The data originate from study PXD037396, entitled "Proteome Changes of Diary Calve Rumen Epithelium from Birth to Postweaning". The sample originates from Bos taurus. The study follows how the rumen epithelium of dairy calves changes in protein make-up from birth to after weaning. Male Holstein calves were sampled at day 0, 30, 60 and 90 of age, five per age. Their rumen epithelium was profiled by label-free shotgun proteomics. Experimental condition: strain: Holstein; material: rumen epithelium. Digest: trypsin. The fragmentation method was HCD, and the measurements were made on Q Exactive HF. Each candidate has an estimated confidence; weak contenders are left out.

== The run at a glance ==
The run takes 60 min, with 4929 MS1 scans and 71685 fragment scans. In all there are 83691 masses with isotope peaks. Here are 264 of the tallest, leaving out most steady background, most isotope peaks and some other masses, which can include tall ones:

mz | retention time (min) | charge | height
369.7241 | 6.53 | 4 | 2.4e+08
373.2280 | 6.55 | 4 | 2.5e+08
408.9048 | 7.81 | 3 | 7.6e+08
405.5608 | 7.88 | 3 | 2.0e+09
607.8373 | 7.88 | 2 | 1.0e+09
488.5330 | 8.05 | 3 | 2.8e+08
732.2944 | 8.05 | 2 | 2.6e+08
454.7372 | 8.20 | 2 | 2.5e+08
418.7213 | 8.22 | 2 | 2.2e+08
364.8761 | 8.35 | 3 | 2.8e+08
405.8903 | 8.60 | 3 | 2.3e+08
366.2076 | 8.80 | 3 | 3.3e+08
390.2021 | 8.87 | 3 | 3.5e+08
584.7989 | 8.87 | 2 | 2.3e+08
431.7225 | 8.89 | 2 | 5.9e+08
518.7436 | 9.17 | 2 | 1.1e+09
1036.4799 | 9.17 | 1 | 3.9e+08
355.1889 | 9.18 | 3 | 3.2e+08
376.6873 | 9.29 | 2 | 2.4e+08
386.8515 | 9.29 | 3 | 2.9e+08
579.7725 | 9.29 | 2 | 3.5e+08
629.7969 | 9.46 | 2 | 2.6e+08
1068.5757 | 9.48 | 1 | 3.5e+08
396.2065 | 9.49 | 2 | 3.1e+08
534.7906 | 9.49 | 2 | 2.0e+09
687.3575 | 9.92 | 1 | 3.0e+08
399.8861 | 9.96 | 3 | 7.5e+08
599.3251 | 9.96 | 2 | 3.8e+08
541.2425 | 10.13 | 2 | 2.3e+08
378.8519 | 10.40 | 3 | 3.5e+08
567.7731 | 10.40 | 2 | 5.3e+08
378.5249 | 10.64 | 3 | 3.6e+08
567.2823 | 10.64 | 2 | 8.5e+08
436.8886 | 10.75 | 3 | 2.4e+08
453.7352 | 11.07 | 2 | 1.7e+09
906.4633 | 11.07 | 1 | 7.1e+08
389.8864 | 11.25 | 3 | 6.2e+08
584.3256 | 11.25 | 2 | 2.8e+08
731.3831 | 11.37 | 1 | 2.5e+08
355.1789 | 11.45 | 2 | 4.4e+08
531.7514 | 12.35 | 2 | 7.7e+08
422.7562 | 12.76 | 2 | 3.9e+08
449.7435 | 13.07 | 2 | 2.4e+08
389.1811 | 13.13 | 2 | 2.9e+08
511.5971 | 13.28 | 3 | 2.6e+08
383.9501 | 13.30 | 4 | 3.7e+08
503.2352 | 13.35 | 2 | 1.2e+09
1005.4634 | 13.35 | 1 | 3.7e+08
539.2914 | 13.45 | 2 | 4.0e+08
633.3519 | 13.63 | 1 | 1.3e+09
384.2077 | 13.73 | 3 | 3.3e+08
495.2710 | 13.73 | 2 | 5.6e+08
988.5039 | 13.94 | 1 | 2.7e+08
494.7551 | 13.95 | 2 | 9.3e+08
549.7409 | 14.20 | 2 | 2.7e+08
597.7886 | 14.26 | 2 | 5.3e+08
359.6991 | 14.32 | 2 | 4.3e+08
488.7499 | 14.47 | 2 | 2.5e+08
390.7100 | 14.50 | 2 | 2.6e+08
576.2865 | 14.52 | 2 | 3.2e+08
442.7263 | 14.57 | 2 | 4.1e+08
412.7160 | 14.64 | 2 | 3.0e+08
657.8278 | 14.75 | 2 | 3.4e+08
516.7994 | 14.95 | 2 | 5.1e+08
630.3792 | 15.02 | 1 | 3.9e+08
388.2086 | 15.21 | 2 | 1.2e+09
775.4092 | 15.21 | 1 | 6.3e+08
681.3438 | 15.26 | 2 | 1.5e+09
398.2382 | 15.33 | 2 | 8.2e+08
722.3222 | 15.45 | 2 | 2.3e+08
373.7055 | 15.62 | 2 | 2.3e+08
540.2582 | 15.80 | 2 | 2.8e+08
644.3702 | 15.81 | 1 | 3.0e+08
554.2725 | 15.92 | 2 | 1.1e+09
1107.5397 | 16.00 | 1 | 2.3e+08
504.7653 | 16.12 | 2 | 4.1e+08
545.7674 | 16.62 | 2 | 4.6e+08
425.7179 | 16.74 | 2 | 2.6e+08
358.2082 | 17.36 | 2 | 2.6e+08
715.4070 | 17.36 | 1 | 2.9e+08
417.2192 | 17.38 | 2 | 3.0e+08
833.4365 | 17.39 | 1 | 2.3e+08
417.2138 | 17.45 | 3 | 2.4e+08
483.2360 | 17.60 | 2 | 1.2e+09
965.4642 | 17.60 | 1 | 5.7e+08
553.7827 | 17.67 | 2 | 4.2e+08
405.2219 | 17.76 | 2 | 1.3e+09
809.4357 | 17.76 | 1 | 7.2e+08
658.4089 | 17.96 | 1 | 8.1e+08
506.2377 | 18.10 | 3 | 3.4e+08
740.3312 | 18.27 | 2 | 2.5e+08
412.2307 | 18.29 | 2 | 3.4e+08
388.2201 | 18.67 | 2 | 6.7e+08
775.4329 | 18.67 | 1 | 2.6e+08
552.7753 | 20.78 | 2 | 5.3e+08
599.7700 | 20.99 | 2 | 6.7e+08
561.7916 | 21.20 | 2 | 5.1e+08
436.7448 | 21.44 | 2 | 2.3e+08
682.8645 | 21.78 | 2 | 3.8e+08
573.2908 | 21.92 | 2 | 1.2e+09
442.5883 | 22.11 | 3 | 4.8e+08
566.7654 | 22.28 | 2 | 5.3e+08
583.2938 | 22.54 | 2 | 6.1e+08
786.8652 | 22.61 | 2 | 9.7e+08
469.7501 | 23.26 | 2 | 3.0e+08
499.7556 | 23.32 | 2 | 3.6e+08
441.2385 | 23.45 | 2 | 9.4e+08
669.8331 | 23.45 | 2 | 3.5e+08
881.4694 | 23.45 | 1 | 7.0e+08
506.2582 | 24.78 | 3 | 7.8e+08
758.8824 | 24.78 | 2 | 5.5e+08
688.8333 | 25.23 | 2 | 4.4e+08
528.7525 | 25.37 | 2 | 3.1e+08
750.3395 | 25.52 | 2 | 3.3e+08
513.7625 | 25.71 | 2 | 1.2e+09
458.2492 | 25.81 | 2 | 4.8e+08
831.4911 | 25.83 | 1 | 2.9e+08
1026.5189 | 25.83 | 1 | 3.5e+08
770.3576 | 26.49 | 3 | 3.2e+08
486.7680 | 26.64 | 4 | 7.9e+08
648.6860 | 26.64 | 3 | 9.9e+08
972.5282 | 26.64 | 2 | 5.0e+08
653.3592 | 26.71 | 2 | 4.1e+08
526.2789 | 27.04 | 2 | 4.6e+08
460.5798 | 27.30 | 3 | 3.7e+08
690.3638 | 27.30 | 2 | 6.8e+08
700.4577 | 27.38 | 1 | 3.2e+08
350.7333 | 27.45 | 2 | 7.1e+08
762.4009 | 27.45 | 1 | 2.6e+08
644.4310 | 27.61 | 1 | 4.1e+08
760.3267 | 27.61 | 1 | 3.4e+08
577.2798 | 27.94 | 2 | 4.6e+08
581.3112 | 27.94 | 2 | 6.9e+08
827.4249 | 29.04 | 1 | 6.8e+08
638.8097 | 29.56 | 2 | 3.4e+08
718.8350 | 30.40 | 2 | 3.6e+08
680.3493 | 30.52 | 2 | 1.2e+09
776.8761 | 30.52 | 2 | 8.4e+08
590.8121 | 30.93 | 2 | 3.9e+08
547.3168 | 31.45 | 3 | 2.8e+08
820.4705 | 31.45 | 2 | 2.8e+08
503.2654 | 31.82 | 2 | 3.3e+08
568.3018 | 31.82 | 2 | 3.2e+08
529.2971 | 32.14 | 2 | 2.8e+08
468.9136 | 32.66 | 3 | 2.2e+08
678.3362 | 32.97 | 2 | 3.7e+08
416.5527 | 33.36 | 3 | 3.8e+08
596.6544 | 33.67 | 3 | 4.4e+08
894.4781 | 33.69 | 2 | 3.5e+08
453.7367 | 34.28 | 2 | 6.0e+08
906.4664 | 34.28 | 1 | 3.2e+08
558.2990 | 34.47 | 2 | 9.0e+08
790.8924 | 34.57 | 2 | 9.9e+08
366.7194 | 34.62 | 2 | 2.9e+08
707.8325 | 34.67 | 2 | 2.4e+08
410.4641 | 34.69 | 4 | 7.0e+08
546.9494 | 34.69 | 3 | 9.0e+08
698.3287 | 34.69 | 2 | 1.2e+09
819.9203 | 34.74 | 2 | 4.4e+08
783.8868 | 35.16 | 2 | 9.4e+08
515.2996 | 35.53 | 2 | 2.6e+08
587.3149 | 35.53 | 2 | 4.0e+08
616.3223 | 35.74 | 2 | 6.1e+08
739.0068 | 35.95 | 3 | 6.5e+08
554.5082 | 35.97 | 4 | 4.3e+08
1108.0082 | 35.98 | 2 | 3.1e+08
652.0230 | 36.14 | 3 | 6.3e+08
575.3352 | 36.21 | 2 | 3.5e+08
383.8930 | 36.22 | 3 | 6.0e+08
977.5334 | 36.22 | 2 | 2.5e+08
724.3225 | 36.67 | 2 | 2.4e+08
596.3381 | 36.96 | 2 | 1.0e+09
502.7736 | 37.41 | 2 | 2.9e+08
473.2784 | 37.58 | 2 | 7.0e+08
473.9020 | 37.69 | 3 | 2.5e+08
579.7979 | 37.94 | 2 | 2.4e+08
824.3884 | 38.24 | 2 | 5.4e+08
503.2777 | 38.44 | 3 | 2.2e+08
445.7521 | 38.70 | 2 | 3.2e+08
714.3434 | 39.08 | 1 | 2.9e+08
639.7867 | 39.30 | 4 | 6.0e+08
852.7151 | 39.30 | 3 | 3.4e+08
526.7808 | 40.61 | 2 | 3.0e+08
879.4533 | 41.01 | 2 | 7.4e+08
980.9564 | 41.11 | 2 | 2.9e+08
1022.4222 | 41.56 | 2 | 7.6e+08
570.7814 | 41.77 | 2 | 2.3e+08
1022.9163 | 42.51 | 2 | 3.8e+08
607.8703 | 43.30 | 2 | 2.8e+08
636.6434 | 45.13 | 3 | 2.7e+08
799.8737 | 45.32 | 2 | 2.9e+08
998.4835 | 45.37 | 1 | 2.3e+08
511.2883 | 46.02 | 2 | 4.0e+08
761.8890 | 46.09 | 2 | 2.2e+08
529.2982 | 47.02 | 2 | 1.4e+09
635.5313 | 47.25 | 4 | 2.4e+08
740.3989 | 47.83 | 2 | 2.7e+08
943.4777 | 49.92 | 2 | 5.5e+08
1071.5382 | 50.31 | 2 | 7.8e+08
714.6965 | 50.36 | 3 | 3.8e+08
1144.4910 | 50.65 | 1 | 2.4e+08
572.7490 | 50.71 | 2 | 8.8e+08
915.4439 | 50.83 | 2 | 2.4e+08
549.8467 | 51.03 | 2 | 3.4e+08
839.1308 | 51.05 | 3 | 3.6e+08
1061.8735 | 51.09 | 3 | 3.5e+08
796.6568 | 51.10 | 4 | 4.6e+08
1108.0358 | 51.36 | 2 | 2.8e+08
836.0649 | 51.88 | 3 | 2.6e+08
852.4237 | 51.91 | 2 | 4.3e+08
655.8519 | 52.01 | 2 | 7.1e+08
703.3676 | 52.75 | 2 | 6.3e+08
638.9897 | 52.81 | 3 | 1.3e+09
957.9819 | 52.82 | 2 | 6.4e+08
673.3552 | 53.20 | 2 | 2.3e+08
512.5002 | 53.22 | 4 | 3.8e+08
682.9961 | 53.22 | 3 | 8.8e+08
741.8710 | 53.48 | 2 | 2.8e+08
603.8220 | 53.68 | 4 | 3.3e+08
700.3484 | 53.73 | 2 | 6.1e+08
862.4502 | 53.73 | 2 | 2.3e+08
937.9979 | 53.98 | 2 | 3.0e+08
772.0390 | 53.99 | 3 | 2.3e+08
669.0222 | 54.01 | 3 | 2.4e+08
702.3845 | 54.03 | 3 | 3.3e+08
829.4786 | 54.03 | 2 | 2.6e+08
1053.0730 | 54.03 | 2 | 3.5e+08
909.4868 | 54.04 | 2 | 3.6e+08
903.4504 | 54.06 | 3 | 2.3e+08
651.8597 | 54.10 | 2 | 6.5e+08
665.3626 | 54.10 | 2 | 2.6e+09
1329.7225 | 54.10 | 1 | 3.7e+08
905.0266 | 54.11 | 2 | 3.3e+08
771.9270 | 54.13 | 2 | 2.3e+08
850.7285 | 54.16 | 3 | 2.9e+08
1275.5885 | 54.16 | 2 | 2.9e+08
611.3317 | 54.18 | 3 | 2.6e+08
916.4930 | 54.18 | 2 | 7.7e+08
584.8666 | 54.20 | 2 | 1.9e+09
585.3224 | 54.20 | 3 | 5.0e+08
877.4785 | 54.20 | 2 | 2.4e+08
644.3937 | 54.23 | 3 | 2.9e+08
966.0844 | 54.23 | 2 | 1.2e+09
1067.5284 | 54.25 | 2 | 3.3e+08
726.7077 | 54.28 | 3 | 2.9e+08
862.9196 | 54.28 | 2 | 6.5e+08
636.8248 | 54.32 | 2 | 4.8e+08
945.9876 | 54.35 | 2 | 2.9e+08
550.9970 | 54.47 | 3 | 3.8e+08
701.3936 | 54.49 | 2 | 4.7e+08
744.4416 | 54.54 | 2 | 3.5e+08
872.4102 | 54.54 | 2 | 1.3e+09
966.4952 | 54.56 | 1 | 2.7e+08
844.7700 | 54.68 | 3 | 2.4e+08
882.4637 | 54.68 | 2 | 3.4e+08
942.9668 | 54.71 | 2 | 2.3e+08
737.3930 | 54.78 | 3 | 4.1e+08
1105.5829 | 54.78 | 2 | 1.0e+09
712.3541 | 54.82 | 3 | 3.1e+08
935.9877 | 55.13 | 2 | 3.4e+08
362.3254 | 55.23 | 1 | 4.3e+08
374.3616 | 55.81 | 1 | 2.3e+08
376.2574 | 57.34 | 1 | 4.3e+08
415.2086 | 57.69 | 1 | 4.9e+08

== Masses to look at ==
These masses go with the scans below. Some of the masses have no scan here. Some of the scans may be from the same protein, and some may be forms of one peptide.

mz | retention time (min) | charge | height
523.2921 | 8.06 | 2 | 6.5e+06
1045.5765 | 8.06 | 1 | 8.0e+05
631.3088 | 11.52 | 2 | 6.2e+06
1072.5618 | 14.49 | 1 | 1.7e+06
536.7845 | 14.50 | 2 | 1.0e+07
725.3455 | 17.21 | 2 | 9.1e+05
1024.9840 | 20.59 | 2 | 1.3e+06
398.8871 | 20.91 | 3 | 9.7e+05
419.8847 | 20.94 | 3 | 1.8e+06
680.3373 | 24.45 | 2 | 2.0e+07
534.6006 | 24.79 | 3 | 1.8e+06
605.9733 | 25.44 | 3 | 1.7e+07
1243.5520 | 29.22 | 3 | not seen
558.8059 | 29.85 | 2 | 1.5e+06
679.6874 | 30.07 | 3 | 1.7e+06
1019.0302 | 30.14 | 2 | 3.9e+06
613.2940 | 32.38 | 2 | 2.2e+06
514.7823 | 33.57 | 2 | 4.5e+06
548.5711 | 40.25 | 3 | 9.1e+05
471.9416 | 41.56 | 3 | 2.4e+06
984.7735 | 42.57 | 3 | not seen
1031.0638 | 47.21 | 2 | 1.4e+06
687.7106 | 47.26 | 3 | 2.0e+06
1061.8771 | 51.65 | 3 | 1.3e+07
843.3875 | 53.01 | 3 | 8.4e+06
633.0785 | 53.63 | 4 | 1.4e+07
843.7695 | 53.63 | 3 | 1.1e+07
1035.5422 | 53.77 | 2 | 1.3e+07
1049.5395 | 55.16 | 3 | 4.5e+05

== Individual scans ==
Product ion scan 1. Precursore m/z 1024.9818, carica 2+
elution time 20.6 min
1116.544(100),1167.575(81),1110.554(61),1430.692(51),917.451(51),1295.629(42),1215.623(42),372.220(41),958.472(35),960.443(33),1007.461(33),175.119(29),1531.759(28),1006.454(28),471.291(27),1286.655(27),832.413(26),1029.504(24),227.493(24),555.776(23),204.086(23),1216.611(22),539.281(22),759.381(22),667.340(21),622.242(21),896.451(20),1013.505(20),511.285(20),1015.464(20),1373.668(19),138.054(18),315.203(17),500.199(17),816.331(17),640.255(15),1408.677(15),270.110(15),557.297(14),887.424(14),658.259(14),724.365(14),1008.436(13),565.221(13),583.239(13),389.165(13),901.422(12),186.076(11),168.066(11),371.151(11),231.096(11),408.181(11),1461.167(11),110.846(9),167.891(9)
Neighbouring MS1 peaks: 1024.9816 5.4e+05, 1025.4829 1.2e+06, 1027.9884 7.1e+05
Assignment: GTETETGSAVSAAQC[Carbamidomethyl]QVGPAK (confidence 99%)
Protein: Translation initiation factor eIF2B subunit delta (EIF2B4, Q3T058)
Interpreted peaks:
b3-H2O	270.11
y3	315.20
b4-H2O	371.15
y4	372.22
b4	389.17
y5	471.29
b5-H2O	500.20
b7-H2O	658.26
y7	759.38
b9-H2O	816.33
y8	887.42
y9	958.47
y10	1029.50
y11	1116.54
y12	1215.62
y13	1286.66
y14	1373.67
y15	1430.69
y16	1531.76

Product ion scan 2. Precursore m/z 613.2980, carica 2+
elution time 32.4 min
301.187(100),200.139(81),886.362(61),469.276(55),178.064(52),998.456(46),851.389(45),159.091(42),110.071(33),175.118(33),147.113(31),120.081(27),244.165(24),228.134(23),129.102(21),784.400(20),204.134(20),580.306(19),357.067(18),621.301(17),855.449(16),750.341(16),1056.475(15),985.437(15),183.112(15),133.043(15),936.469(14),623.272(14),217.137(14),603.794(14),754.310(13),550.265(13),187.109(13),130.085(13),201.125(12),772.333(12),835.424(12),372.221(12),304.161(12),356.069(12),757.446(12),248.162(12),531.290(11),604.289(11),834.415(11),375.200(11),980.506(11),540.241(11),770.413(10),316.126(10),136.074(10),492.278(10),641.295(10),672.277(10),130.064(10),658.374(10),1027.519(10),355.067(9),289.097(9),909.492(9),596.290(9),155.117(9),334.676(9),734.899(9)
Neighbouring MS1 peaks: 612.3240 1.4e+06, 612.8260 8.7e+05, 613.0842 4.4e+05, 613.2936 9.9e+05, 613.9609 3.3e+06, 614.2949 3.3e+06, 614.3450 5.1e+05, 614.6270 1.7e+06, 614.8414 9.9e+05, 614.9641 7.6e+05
Assignment: NLFTEAGC[Carbamidomethyl]SVK (confidence 99%)
Protein: Polypyrimidine tract-binding protein 3 (LOC534155, A0AAA9T1Y3)
Interpreted peaks:
imm. F	120.08
y1-H2O	129.10
y1-NH3	130.09
imm. C(cam)	133.04
y1	147.11
a2	200.14
b2	228.13
internal AGC[Carbamidomethyl]	289.10
b3	375.20
y5	550.27
prec-H2O^2	604.29
y6	621.30
y7	750.34
y8	851.39
y9	998.46
Probable second peptide in the scan: DVTHSTMNVAWEPAPGK/3 at m/z 613.96, with y2 204.13, y3 301.19, y4 372.22, y5 469.28, b5 540.24, y7 784.40, b9 985.44, b10 1056.48

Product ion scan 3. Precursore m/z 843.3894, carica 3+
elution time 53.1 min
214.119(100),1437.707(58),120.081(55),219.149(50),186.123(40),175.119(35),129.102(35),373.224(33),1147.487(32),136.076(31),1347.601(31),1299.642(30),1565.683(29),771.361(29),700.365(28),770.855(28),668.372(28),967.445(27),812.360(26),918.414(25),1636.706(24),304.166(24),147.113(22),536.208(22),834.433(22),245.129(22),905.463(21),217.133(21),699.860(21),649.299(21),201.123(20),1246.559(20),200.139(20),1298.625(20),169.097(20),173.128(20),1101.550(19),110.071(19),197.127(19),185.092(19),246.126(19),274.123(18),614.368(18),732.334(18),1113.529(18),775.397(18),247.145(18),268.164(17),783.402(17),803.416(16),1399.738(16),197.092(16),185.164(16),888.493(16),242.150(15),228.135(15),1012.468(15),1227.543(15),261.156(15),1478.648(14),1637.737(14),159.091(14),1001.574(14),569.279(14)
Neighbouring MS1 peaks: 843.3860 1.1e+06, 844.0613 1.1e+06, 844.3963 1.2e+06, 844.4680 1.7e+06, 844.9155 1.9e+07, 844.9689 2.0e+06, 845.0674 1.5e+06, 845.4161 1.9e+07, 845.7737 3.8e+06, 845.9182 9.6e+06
Assignment: VFGAGYPSLASMTVNDWYEQHR (confidence 99%)
Protein: Polypyrimidine tract-binding protein 3 (LOC534155, A0AAA9T1Y3)
Interpreted peaks:
imm. H	110.07
imm. F	120.08
imm. Y	136.08
imm. W	159.09
y1	175.12
a2	219.15
b2	247.15
b3	304.17
y4	569.28
y5	732.33
y6	918.41
y16^2	967.45
y8	1147.49
y9	1246.56
y10	1347.60
y11	1478.65
y12	1565.68
y13	1636.71

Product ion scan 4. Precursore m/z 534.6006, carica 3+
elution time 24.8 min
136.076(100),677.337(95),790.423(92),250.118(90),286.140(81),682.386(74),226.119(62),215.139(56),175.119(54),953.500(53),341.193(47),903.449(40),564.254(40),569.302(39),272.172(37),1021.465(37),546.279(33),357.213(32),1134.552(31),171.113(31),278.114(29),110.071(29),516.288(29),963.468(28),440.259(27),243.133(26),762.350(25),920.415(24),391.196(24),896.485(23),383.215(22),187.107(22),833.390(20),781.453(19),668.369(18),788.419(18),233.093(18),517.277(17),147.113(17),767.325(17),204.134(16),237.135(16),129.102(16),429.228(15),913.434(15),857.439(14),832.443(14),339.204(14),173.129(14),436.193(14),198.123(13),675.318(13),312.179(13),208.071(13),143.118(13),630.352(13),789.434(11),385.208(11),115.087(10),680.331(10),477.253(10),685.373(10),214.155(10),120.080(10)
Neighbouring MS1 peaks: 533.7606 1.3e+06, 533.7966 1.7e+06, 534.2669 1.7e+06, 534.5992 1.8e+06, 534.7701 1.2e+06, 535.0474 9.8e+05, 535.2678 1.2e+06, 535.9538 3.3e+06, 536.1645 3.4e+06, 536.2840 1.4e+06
Assignment: LEPQLTSASEYAHR (confidence 99%)
Protein: Perilipin (PLIN3, Q3SX32)
Interpreted peaks:
imm. H	110.07
imm. Y	136.08
y1	175.12
a2	215.14
b2	243.13
y2	312.18
internal PQL	339.20
y3	383.22
y4	546.28
y5	675.32
y12^2	680.33
b6	682.39
y6	762.35
y7	833.39
y8	920.42
y9	1021.47
y10	1134.55
Probable second peptide in the scan: NYLLQC[Carbamidomethyl]TR/2 at m/z 534.27, with b2 278.11, b3 391.20, y4 564.25, y5 677.34, y6 790.42

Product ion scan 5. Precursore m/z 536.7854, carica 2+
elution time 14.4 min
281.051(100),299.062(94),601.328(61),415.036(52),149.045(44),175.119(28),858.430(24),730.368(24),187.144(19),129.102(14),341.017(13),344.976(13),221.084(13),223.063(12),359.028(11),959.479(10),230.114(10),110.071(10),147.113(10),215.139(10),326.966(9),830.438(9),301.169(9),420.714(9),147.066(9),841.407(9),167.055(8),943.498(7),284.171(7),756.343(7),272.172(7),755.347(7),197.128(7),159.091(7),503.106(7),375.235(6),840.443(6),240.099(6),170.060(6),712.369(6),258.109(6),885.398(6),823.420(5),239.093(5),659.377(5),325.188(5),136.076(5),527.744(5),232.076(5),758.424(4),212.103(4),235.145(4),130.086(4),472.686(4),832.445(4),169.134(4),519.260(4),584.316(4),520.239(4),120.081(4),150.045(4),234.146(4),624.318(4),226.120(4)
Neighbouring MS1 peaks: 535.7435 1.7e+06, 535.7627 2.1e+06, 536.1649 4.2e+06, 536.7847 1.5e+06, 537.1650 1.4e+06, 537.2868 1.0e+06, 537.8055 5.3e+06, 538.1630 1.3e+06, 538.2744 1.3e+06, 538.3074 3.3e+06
Assignment: LTQEPESIR (confidence 99%)
Protein: Clathrin light chain B (CLTB, P04975)
Interpreted peaks:
y1	175.12
a2	187.14
b2-H2O	197.13
b2	215.14
y5^2	301.17
b3-H2O	325.19
y3	375.24
y7-H2O^2	420.71
y5	601.33
y6-H2O	712.37
y6	730.37
y7-NH3	841.41
y7	858.43
y8	959.48

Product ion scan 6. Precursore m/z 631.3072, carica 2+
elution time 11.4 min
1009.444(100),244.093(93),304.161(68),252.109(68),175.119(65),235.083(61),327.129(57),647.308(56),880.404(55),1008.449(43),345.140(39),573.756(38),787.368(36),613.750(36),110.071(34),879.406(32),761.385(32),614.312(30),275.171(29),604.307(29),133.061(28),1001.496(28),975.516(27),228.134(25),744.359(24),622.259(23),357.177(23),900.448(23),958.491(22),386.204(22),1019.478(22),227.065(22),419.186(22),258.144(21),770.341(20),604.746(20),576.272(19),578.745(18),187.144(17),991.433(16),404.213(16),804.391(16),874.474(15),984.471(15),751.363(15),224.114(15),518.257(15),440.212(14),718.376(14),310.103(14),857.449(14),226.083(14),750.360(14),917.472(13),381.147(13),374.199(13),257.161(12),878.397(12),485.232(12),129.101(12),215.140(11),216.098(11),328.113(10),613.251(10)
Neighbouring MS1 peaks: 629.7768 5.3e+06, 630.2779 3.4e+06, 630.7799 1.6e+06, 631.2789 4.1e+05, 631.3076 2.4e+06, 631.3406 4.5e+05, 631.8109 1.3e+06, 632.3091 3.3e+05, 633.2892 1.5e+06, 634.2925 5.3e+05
Assignment: not identified

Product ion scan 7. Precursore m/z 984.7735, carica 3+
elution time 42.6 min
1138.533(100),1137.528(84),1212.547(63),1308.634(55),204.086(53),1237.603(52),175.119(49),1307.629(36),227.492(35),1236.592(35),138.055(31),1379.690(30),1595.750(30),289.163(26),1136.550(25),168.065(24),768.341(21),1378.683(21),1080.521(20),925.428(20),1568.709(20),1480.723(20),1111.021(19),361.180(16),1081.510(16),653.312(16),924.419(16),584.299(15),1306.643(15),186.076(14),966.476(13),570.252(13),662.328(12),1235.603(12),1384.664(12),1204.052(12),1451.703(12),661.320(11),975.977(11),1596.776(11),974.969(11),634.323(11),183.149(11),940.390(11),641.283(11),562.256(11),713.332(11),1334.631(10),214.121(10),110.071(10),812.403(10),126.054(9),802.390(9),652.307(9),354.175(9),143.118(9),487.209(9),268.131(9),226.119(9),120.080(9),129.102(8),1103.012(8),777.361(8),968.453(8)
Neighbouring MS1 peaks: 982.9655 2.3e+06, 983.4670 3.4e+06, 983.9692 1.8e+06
Assignment: METPFYGDEALSGLGGGGSSSGGGGSFASPGR picked at isotope +3 (confidence 35%)
Protein: Transcription factor JunD (JUND, A7YY54), if the peptide is right
Interpreted peaks:
imm. F	120.08
y1	175.12
y7^2	361.18
y13^2	562.26
y6	634.32
b15	1568.71

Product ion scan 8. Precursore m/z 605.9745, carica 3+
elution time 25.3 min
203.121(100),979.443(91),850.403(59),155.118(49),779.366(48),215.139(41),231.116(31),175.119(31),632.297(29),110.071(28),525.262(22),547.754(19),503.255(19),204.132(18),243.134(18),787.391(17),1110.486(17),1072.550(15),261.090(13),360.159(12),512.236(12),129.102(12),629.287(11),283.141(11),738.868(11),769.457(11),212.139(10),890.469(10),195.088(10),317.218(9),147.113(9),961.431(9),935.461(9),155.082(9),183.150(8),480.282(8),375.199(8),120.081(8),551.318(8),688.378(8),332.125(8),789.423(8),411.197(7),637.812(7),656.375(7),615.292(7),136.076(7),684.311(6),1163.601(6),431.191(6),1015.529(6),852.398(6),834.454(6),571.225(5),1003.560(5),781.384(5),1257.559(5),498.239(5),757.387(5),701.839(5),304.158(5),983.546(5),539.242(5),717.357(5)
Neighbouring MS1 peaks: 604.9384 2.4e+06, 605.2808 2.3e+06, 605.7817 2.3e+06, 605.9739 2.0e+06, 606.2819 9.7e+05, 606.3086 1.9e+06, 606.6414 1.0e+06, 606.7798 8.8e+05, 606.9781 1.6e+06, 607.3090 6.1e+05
Assignment: LEPGQQC[Carbamidomethyl]LTTHAYIGK (confidence 99%)
Protein: Lymphocyte antigen 6 complex locus protein G6c (LY6G6C, A0JNL5)
Interpreted peaks:
imm. H	110.07
y1-H2O	129.10
imm. Y	136.08
y1	147.11
y2	204.13
a2	215.14
b2	243.13
internal PGQ	283.14
y3	317.22
internal PGQQ	411.20
y4	480.28
b5	525.26
y5	551.32
internal PGQQC[Carbamidomethyl]	571.23
y11-NH3^2	637.81
internal PGQQC[Carbamidomethyl]L	684.31
y6	688.38
y12-NH3^2	701.84
y13^2	738.87
y14^2	787.39
y7	789.42
y8	890.47
y9	1003.56
y10	1163.60
Probable second peptide in the scan: VMEAFEQAER/2 at m/z 605.28, with y1 175.12, b2 231.12, b3 360.16, y3 375.20, y4 503.26, y5 632.30, y6 779.37, y7 850.40, y8 979.44, y9 1110.49

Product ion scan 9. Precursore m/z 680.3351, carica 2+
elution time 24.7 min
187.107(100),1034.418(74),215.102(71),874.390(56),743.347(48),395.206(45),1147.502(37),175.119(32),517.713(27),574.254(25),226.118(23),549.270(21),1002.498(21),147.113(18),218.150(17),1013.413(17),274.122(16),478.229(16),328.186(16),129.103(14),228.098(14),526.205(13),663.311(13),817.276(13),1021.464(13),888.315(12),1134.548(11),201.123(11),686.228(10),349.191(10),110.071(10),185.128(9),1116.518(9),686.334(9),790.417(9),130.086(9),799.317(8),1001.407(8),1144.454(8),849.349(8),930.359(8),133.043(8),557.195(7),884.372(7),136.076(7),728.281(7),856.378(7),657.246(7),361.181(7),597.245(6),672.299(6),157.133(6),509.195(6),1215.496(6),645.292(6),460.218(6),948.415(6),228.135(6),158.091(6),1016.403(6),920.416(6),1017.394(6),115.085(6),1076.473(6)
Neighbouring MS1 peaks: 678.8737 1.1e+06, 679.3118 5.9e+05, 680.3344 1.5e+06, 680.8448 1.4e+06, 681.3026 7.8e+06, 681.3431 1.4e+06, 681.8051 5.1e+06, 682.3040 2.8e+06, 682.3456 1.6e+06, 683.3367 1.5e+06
Against scan 4, the neutral mass is about 242.12 Da lighter. Shared peaks include scan 4's y1, y8, y9 and y10.
Assignment: PQLTSASEYAHR (confidence 60%)
Protein: Perilipin (PLIN3, Q3SX32), if the peptide is right
Interpreted peaks:
imm. H	110.07
imm. Y	136.08
y1-NH3	158.09
y1	175.12
b2	226.12
y8	920.42
y9	1021.46
y10	1134.55

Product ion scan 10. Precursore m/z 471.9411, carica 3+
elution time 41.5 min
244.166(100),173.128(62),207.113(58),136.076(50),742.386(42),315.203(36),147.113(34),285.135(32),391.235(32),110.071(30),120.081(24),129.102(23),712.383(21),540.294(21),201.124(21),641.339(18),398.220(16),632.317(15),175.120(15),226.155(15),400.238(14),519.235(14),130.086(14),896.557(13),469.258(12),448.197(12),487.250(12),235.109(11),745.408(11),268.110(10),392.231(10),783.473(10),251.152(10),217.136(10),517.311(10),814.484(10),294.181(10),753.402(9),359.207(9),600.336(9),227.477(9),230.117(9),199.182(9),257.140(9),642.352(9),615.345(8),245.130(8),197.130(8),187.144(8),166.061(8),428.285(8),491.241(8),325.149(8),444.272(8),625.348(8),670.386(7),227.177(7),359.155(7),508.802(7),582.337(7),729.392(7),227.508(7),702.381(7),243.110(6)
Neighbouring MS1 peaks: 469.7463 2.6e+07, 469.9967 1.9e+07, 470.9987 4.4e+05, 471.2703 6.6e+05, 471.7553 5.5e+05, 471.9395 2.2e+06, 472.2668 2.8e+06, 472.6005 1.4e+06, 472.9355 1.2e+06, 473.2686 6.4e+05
Assignment: KTQELLS[Dehydrated]QLPFK (confidence 35%)
Protein: Glutaredoxin-1 (GLRX, P10575), if the peptide is right
Interpreted peaks:
imm. F	120.08
y1-H2O	129.10
y1-NH3	130.09
y1	147.11
y2	294.18
y3	391.24
b4	487.25
b5	600.34
y5-NH3	615.35
b11-H2O^2	625.35
y7	814.48

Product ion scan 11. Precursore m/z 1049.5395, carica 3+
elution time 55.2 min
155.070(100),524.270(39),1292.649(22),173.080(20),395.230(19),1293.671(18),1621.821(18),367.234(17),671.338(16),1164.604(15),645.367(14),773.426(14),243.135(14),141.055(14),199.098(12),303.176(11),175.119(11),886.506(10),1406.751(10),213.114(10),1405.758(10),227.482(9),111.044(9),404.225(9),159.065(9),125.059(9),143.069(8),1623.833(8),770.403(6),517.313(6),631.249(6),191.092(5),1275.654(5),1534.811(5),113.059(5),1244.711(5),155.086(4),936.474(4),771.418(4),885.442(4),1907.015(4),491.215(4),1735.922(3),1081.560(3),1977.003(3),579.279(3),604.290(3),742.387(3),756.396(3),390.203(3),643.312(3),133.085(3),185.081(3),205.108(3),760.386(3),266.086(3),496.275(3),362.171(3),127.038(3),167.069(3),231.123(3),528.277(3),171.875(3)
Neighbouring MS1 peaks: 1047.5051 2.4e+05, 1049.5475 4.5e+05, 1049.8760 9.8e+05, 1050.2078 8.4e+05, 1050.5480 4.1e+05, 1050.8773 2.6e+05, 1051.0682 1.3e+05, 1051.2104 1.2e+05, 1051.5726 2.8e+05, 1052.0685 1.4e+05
Assignment: [Gln->pyro-Glu]-QGLLEFVDITAAGNISEIQDYLQQLTGAR (confidence 99%)
Protein: Glutaredoxin-1 (GLRX, P10575)
Interpreted peaks:
y1	175.12
internal LE	243.14
y3	303.18
internal FVD	362.17
a4	367.23
internal LEF	390.20
b4	395.23
y4	404.23
internal EFVD	491.22
a5	496.28
y5	517.31
b5	524.27
y6	645.37
b6	671.34
y7-NH3	756.40
b7	770.40
y7	773.43
b8	885.44
y8	886.51
b10-H2O	1081.56
y10	1164.60
y11-NH3	1275.65
y11	1292.65
y12	1405.76
y12 M+1	1406.75
y13	1534.81
y14	1621.82
y18	1977.00

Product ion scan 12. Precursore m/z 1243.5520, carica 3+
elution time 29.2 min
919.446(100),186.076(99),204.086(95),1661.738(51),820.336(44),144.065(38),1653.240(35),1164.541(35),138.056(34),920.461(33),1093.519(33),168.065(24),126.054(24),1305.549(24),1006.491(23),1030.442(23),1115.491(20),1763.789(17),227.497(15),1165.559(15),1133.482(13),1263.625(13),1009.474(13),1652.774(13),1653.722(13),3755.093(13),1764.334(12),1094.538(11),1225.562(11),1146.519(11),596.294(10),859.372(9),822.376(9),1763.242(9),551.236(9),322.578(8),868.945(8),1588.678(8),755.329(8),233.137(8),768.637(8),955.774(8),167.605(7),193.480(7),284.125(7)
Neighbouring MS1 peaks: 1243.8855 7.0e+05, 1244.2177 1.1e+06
Assignment: EFHHGPDPTDTAPGEEVQDVASSPPESSFQK with O-linked sugar of composition HexNAc2 (+406.159 Da) (unlocalised) (confidence 90%)
Protein: Endoplasmic reticulum resident protein 44 (ERP44, Q3T0L2)
Interpreted peaks:
ox HexNAc fragment	138.06
ox HexNAc fragment	144.07
ox HexNAc-2H2O	168.07
ox HexNAc-H2O	186.08
ox HexNAc	204.09
internal PGE	284.13
b4	551.24
y5	596.29
b7	820.34
b16^2	859.37
y8	919.45
y9	1006.49
y19^2	1009.47
b19^2	1030.44
y10	1093.52
b21^2	1115.49
b10	1133.48
y11	1164.54
y12	1263.63
b12	1305.55
b15	1588.68
Y0^2	1661.74

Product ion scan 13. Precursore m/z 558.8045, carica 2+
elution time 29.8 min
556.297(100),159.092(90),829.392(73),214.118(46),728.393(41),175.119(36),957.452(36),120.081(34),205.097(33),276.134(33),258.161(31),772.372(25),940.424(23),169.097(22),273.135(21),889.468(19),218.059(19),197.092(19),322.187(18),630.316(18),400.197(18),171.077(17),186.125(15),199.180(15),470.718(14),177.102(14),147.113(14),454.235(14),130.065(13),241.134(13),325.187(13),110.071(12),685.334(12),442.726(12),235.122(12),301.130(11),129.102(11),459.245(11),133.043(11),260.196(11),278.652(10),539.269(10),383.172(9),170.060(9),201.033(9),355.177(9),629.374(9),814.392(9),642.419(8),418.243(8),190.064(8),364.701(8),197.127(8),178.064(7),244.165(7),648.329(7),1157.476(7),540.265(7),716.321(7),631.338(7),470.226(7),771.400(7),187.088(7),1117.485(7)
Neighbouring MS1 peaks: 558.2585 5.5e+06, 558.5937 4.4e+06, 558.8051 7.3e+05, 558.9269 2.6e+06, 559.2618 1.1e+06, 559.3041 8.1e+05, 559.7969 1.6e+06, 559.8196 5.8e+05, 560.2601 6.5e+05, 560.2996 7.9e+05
Assignment: FGALPDQGIAK (confidence 98%)
Protein: a variant or close relative of Polypyrimidine tract-binding protein 3 (LOC534155, A0AAA9T1Y3)
Interpreted peaks:
imm. F	120.08
y1-H2O	129.10
y1	147.11
a2	177.10
b2-H2O	187.09
b2	205.10
b3	276.13
y7^2	364.70
y6	631.34
y7	728.39
Probable second peptide in the scan: VNWVGC[Carbamidomethyl]QGSEPHFR/3 at m/z 558.26, with y1 175.12, b2 214.12, y2 322.19, b3 400.20, y3 459.25, y4 556.30, b6 716.32, y6 772.37, y7 829.39, y8 957.45, y9 1117.49

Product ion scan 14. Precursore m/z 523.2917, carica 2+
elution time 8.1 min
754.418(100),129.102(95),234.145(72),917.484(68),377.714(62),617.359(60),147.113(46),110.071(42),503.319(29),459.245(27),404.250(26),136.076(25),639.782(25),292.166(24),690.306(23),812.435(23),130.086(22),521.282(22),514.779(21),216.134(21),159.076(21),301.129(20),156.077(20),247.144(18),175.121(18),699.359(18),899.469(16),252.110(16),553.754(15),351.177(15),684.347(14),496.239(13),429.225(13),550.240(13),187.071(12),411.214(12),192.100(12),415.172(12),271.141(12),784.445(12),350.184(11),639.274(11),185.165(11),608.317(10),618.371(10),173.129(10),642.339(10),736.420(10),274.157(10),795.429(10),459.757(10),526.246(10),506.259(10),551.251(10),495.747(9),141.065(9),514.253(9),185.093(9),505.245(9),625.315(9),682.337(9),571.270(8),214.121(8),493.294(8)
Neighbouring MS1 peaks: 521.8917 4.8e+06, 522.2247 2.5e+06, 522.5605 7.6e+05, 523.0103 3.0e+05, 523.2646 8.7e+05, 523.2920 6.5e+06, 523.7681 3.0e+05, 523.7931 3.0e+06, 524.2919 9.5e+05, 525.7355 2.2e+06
Assignment: KYHNVGLSK (confidence 99%)
Protein: Heterogeneous nuclear ribonucleoprotein D0 (HNRNPD, A0A3Q1M8I4)
Interpreted peaks:
imm. H	110.07
y1-H2O	129.10
y1-NH3	130.09
imm. Y	136.08
y1	147.11
internal NV	214.12
y2-H2O	216.13
y2	234.15
internal HN	252.11
internal NVG	271.14
b2-H2O	274.16
b2	292.17
internal YH	301.13
b6^2	350.18
internal HNV	351.18
y7^2	377.71
y4	404.25
b3-H2O	411.21
internal YHN	415.17
b3	429.23
y8^2	459.25
y5	503.32
prec-NH3^2	514.78
b4-NH3	526.25
y6	617.36
b5-NH3	625.32
b5	642.34
b6-NH3	682.34
b6	699.36
y7-H2O	736.42
y7	754.42
a7	784.45
b7	812.44
b8	899.47
y8	917.48

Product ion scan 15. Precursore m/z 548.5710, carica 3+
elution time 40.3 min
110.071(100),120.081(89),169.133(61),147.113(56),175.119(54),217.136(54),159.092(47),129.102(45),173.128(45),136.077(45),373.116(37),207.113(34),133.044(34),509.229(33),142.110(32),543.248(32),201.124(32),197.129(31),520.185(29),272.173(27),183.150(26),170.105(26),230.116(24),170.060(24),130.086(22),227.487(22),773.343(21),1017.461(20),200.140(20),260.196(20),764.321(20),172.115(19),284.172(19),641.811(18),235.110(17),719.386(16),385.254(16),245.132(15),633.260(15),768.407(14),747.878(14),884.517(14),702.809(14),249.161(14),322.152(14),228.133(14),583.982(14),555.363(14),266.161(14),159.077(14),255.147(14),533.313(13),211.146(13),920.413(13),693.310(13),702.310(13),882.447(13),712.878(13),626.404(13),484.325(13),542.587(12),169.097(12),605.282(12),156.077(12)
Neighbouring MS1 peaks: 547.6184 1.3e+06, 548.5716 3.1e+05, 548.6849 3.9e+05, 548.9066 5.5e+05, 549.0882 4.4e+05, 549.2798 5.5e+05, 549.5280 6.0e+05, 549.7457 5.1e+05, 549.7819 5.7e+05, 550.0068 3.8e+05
Assignment: WYYNPFTEHC[Carbamidomethyl]AR (confidence 90%)
Protein: Kunitz-type protease inhibitor 1 (SPINT1, Q2KJJ7)
Interpreted peaks:
imm. H	110.07
imm. F	120.08
imm. C(cam)	133.04
imm. Y	136.08
imm. W	159.09
y1	175.12
a2	322.15
y8^2	509.23
y4	543.25
y6	773.34
y7	920.41
y8	1017.46

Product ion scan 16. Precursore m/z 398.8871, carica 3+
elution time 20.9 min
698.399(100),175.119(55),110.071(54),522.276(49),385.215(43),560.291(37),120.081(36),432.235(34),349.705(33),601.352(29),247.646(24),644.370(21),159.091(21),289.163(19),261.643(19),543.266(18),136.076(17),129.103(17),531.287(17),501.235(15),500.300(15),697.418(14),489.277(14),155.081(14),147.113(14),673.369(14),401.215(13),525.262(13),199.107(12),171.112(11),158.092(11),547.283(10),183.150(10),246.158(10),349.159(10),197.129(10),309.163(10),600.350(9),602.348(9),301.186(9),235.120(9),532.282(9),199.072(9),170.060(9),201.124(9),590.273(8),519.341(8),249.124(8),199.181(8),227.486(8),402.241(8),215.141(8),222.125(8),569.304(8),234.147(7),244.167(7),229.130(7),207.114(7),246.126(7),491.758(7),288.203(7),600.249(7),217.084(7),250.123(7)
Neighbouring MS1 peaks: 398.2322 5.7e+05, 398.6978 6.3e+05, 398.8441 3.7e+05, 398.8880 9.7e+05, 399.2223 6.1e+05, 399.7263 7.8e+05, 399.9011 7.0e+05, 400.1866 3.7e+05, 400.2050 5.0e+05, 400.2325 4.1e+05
Assignment: RLDHLQWAR (confidence 99%)
Protein: Polypyrimidine tract-binding protein 3 (LOC534155, A0AAA9T1Y3)
Interpreted peaks:
imm. H	110.07
y1-NH3	158.09
imm. W	159.09
y1	175.12
y2-NH3	229.13
y2	246.16
b4^2	261.64
b3	385.22
y3	432.24
b4	522.28
y4-NH3	543.27
y4	560.29
y5	673.37

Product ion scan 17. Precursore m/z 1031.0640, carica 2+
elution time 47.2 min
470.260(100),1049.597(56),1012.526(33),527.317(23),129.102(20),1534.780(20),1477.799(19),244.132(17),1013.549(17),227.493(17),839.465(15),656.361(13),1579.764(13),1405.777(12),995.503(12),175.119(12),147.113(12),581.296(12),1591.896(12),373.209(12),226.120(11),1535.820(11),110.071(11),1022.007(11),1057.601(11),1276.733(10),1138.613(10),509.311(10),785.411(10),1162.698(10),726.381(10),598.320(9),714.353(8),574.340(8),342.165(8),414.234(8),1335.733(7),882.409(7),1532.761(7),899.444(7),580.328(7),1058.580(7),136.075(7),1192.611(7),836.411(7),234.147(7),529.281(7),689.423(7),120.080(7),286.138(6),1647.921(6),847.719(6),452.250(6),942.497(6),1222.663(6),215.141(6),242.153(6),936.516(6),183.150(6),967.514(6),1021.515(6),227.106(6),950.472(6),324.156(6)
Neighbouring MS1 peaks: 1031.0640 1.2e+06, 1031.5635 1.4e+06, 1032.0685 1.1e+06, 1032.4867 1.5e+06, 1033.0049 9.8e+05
Assignment: GLDKLEENLPILQQPPEK (confidence 99%)
Protein: Perilipin (PLIN3, Q3SX32)
Interpreted peaks:
y1-H2O	129.10
y1	147.11
internal QP	226.12
b3	286.14
internal PPE	324.16
y3	373.21
b4	414.23
y4-H2O	452.25
y4	470.26
b5-H2O	509.31
b5	527.32
y5-NH3	581.30
y5	598.32
b6	656.36
y6	726.38
b7	785.41
y7	839.47
b8-NH3	882.41
b8	899.44
b9-NH3	995.50
b9	1012.53
y9	1049.60
y10	1162.70
b11	1222.66
y11	1276.73
b12	1335.73
y12	1405.78
b14	1591.90
y14	1647.92

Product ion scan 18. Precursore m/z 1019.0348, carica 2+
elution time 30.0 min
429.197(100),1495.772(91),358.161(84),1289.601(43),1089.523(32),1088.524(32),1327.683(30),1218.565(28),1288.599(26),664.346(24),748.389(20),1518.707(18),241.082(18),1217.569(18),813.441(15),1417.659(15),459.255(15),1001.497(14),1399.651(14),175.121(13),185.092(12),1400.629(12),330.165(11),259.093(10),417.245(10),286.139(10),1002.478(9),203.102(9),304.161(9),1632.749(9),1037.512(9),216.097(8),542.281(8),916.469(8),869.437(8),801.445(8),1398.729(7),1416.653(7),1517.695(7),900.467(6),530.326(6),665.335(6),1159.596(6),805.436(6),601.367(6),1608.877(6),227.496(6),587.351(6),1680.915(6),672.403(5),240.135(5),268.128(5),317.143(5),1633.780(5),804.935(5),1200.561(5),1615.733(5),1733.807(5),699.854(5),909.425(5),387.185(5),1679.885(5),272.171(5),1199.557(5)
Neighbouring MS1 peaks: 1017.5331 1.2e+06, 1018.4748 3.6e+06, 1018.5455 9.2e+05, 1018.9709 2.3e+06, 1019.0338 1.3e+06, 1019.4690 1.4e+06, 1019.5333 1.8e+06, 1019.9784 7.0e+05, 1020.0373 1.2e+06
Assignment: [Acetyl]-SEVALPAPAASTSPEKPSAGK (confidence 99%)
Protein: Histone H1.1 (H1-1, G3N131)
Interpreted peaks:
internal SP	185.09
internal SAG	216.10
internal APA	240.14
b2-H2O	241.08
b2	259.09
internal TSP-H2O	268.13
internal TSP	286.14
a3	330.17
b3	358.16
b4	429.20
y5	459.26
b5	542.28
y6	587.35
y14^2	664.35
y15^2	699.85
y16^2	748.39
y17^2	804.94
y17^2 M+1	805.44
y8	813.44
y9	900.47
y12	1159.60
y14	1327.68
y15	1398.73
y16	1495.77
y17	1608.88
y18	1679.89
Probable second peptide in the scan: TTTTNTQAEGDDEAALLER/2 at m/z 1018.47, with b2 203.10, y2 304.16, y3 417.25, y4 530.33, y5 601.37, y6 672.40, y7 801.45, y8 916.47, y10 1088.52, y11 1217.57, y12 1288.60, y13 1416.65, y14 1517.70

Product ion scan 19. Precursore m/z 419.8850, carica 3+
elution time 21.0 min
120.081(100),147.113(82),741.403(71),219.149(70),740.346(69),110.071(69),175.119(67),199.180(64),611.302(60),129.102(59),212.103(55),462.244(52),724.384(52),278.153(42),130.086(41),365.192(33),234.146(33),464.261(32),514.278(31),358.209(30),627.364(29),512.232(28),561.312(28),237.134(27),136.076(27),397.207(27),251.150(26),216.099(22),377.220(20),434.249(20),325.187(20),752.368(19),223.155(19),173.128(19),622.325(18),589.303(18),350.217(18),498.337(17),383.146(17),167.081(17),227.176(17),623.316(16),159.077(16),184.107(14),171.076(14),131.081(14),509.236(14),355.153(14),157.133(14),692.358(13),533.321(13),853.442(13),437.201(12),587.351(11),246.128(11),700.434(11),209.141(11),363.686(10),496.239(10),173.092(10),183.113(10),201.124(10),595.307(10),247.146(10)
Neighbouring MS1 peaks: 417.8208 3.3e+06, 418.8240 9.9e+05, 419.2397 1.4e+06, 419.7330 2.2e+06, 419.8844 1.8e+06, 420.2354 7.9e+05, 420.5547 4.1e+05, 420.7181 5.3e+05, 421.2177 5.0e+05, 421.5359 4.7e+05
Assignment: FVSAIGGMHPNK (confidence 99%)
Protein: SCARB2 protein (SCARB2, A6QQP4)
Interpreted peaks:
imm. H	110.07
imm. F	120.08
y1-H2O	129.10
y1-NH3	130.09
y2^2	131.08
y1	147.11
a2	219.15
b2	247.15
y3	358.21
y7	740.35
y8	853.44

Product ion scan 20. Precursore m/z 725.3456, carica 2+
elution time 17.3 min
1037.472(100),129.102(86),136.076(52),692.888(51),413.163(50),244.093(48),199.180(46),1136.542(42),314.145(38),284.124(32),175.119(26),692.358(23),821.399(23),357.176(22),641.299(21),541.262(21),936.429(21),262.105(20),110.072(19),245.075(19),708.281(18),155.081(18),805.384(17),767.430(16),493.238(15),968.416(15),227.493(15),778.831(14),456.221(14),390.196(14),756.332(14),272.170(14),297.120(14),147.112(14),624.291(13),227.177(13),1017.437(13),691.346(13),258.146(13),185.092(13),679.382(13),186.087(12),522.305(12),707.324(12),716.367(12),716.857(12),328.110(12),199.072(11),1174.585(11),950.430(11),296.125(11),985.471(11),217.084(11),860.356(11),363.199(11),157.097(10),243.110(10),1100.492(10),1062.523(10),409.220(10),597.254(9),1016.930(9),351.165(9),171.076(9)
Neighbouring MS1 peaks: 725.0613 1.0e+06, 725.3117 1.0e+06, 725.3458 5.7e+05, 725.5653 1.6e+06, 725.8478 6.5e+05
Assignment: ANQVTDESLESTR (confidence 99%)
Protein: Synaptosomal-associated protein (SNAP23, A0ABZ3NNG4)
Interpreted peaks:
y1	175.12
b2	186.09
b3-NH3	297.12
b3	314.15
y3	363.20
y11-NH3^2	624.29
y6	692.36
y7	821.40
y8	936.43
y9	1037.47
y10	1136.54

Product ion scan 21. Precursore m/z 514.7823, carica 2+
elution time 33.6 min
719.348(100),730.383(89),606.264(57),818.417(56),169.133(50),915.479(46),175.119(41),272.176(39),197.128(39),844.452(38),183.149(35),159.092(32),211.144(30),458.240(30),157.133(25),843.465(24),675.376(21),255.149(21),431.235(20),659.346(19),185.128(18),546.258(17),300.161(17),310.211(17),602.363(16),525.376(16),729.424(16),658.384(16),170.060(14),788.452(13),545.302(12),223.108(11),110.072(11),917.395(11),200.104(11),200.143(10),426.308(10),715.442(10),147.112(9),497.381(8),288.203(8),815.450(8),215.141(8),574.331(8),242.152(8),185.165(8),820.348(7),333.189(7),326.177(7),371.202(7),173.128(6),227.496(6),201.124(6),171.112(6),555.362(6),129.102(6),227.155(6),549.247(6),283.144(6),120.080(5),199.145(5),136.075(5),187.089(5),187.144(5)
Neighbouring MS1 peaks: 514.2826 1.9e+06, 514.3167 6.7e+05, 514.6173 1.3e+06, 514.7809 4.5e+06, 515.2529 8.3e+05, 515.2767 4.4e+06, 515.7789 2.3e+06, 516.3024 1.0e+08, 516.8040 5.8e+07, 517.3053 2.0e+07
Assignment: LPVLGC[Carbamidomethyl]VDR (confidence 99%)
Protein: Lymphocyte antigen 6 complex locus protein G6c (LY6G6C, A0JNL5)
Interpreted peaks:
y1	175.12
a2	183.15
b2	211.14
b3	310.21
y3-H2O	371.20
y8^2	458.24
y4	549.25
y5	606.26
y6	719.35
y7	818.42
y8	915.48

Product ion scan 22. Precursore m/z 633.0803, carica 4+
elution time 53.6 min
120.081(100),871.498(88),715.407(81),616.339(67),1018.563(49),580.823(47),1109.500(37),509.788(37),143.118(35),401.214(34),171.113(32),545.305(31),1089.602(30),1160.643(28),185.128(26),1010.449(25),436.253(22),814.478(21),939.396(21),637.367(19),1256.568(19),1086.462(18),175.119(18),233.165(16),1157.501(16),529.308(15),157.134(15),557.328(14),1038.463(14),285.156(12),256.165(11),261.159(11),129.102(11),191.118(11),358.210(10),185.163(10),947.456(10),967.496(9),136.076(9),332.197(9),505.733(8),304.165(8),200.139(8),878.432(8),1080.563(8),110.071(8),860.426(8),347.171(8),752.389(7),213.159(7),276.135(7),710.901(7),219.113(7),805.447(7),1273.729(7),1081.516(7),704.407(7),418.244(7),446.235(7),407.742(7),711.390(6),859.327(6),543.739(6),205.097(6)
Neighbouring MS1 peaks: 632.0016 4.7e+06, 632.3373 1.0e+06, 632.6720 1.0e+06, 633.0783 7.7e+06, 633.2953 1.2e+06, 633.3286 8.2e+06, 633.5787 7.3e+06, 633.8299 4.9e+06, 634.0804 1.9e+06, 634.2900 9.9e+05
Assignment: VANILHDDC[Carbamidomethyl]AFLAAFGVVSKPER (confidence 99%)
Protein: Endoplasmic reticulum resident protein 44 (ERP44, Q3T0L2)
Interpreted peaks:
imm. H	110.07
imm. F	120.08
a2	143.12
internal LA-CO	157.13
b2	171.11
y1	175.12
internal LA	185.13
internal AF-CO	191.12
internal FG	205.10
internal AF	219.11
internal FL-CO	233.17
internal LAA	256.17
internal FL	261.16
internal AFG	276.14
b3	285.16
y2	304.17
internal AFL	332.20
internal AAFG	347.17
y6^2	358.21
y3	401.21
y7^2	407.74
y8^2	436.25
y9^2	509.79
y4	529.31
y10^2	545.31
y11^2	580.82
y5	616.34
y12^2	637.37
y13^2	710.90
y6	715.41
y7	814.48
b8-H2O	860.43
y8	871.50
b8	878.43
y9	1018.56
b9	1038.46
y10	1089.60
b10	1109.50
y11	1160.64
b11	1256.57
y12	1273.73

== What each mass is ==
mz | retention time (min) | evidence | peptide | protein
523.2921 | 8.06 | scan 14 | KYHNVGLSK | HNRNPD
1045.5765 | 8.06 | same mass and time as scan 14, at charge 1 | KYHNVGLSK | HNRNPD
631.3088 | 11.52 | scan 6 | unassigned | -
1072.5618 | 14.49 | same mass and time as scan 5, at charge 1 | LTQEPESIR | CLTB
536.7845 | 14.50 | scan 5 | LTQEPESIR | CLTB
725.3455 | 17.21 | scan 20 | ANQVTDESLESTR | SNAP23
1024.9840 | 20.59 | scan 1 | GTETETGSAVSAAQC[Carbamidomethyl]QVGPAK | EIF2B4
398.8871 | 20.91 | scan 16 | RLDHLQWAR | Polypyrimidine tract-binding protein 3 (A0AAA9T1Y3)
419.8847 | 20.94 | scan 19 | FVSAIGGMHPNK | SCARB2
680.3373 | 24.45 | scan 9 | PQLTSASEYAHR (uncertain) | PLIN3, if the peptide is right
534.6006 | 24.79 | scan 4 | LEPQLTSASEYAHR | PLIN3
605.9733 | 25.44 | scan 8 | LEPGQQC[Carbamidomethyl]LTTHAYIGK | LY6G6C
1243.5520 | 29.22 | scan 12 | EFHHGPDPTDTAPGEEVQDVASSPPESSFQK, carrying O-linked sugar of composition HexNAc2 (+406.159 Da) at an undetermined site | ERP44
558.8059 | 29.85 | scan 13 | FGALPDQGIAK | a variant or close relative of Polypyrimidine tract-binding protein 3 (A0AAA9T1Y3)
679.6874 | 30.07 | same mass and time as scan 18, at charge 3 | [Acetyl]-SEVALPAPAASTSPEKPSAGK | H1-1
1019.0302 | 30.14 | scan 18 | [Acetyl]-SEVALPAPAASTSPEKPSAGK | H1-1
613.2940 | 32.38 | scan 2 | NLFTEAGC[Carbamidomethyl]SVK | Polypyrimidine tract-binding protein 3 (A0AAA9T1Y3)
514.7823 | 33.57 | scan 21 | LPVLGC[Carbamidomethyl]VDR | LY6G6C
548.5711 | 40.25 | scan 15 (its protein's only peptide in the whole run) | WYYNPFTEHC[Carbamidomethyl]AR | SPINT1 (rests on one peptide)
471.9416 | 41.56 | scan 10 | KTQELLS[Dehydrated]QLPFK (only a guess) | GLRX, if the peptide is right
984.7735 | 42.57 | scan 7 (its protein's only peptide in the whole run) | METPFYGDEALSGLGGGGSSSGGGGSFASPGR picked at isotope +3 (only a guess) | JUND, if the peptide is right (rests on one peptide)
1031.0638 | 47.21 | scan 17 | GLDKLEENLPILQQPPEK | PLIN3
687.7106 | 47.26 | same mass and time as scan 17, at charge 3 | GLDKLEENLPILQQPPEK | PLIN3
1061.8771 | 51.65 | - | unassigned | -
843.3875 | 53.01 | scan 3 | VFGAGYPSLASMTVNDWYEQHR | Polypyrimidine tract-binding protein 3 (A0AAA9T1Y3)
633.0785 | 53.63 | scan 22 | VANILHDDC[Carbamidomethyl]AFLAAFGVVSKPER | ERP44
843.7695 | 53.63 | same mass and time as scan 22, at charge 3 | VANILHDDC[Carbamidomethyl]AFLAAFGVVSKPER | ERP44
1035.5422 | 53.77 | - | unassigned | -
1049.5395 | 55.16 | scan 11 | [Gln->pyro-Glu]-QGLLEFVDITAAGNISEIQDYLQQLTGAR | GLRX

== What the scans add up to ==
- Scans 2, 3, 13 and 16: 4 peptides of Polypyrimidine tract-binding protein 3 (LOC534155, A0AAA9T1Y3) or of its close relatives.
- Scans 4 and 17: 2 peptides of Perilipin (PLIN3, Q3SX32). These scans cover residues 85-116 of its 438 residues. Scan 9 may belong here too.
- Scans 8 and 21: 2 peptides of Lymphocyte antigen 6 complex locus protein G6c (LY6G6C, A0JNL5). These scans cover residues 28-36 and 41-56 of its 125 residues.
- Scans 12 and 22: 2 peptides of Endoplasmic reticulum resident protein 44 (ERP44, Q3T0L2). These scans cover residues 181-203 and 359-389 of its 406 residues.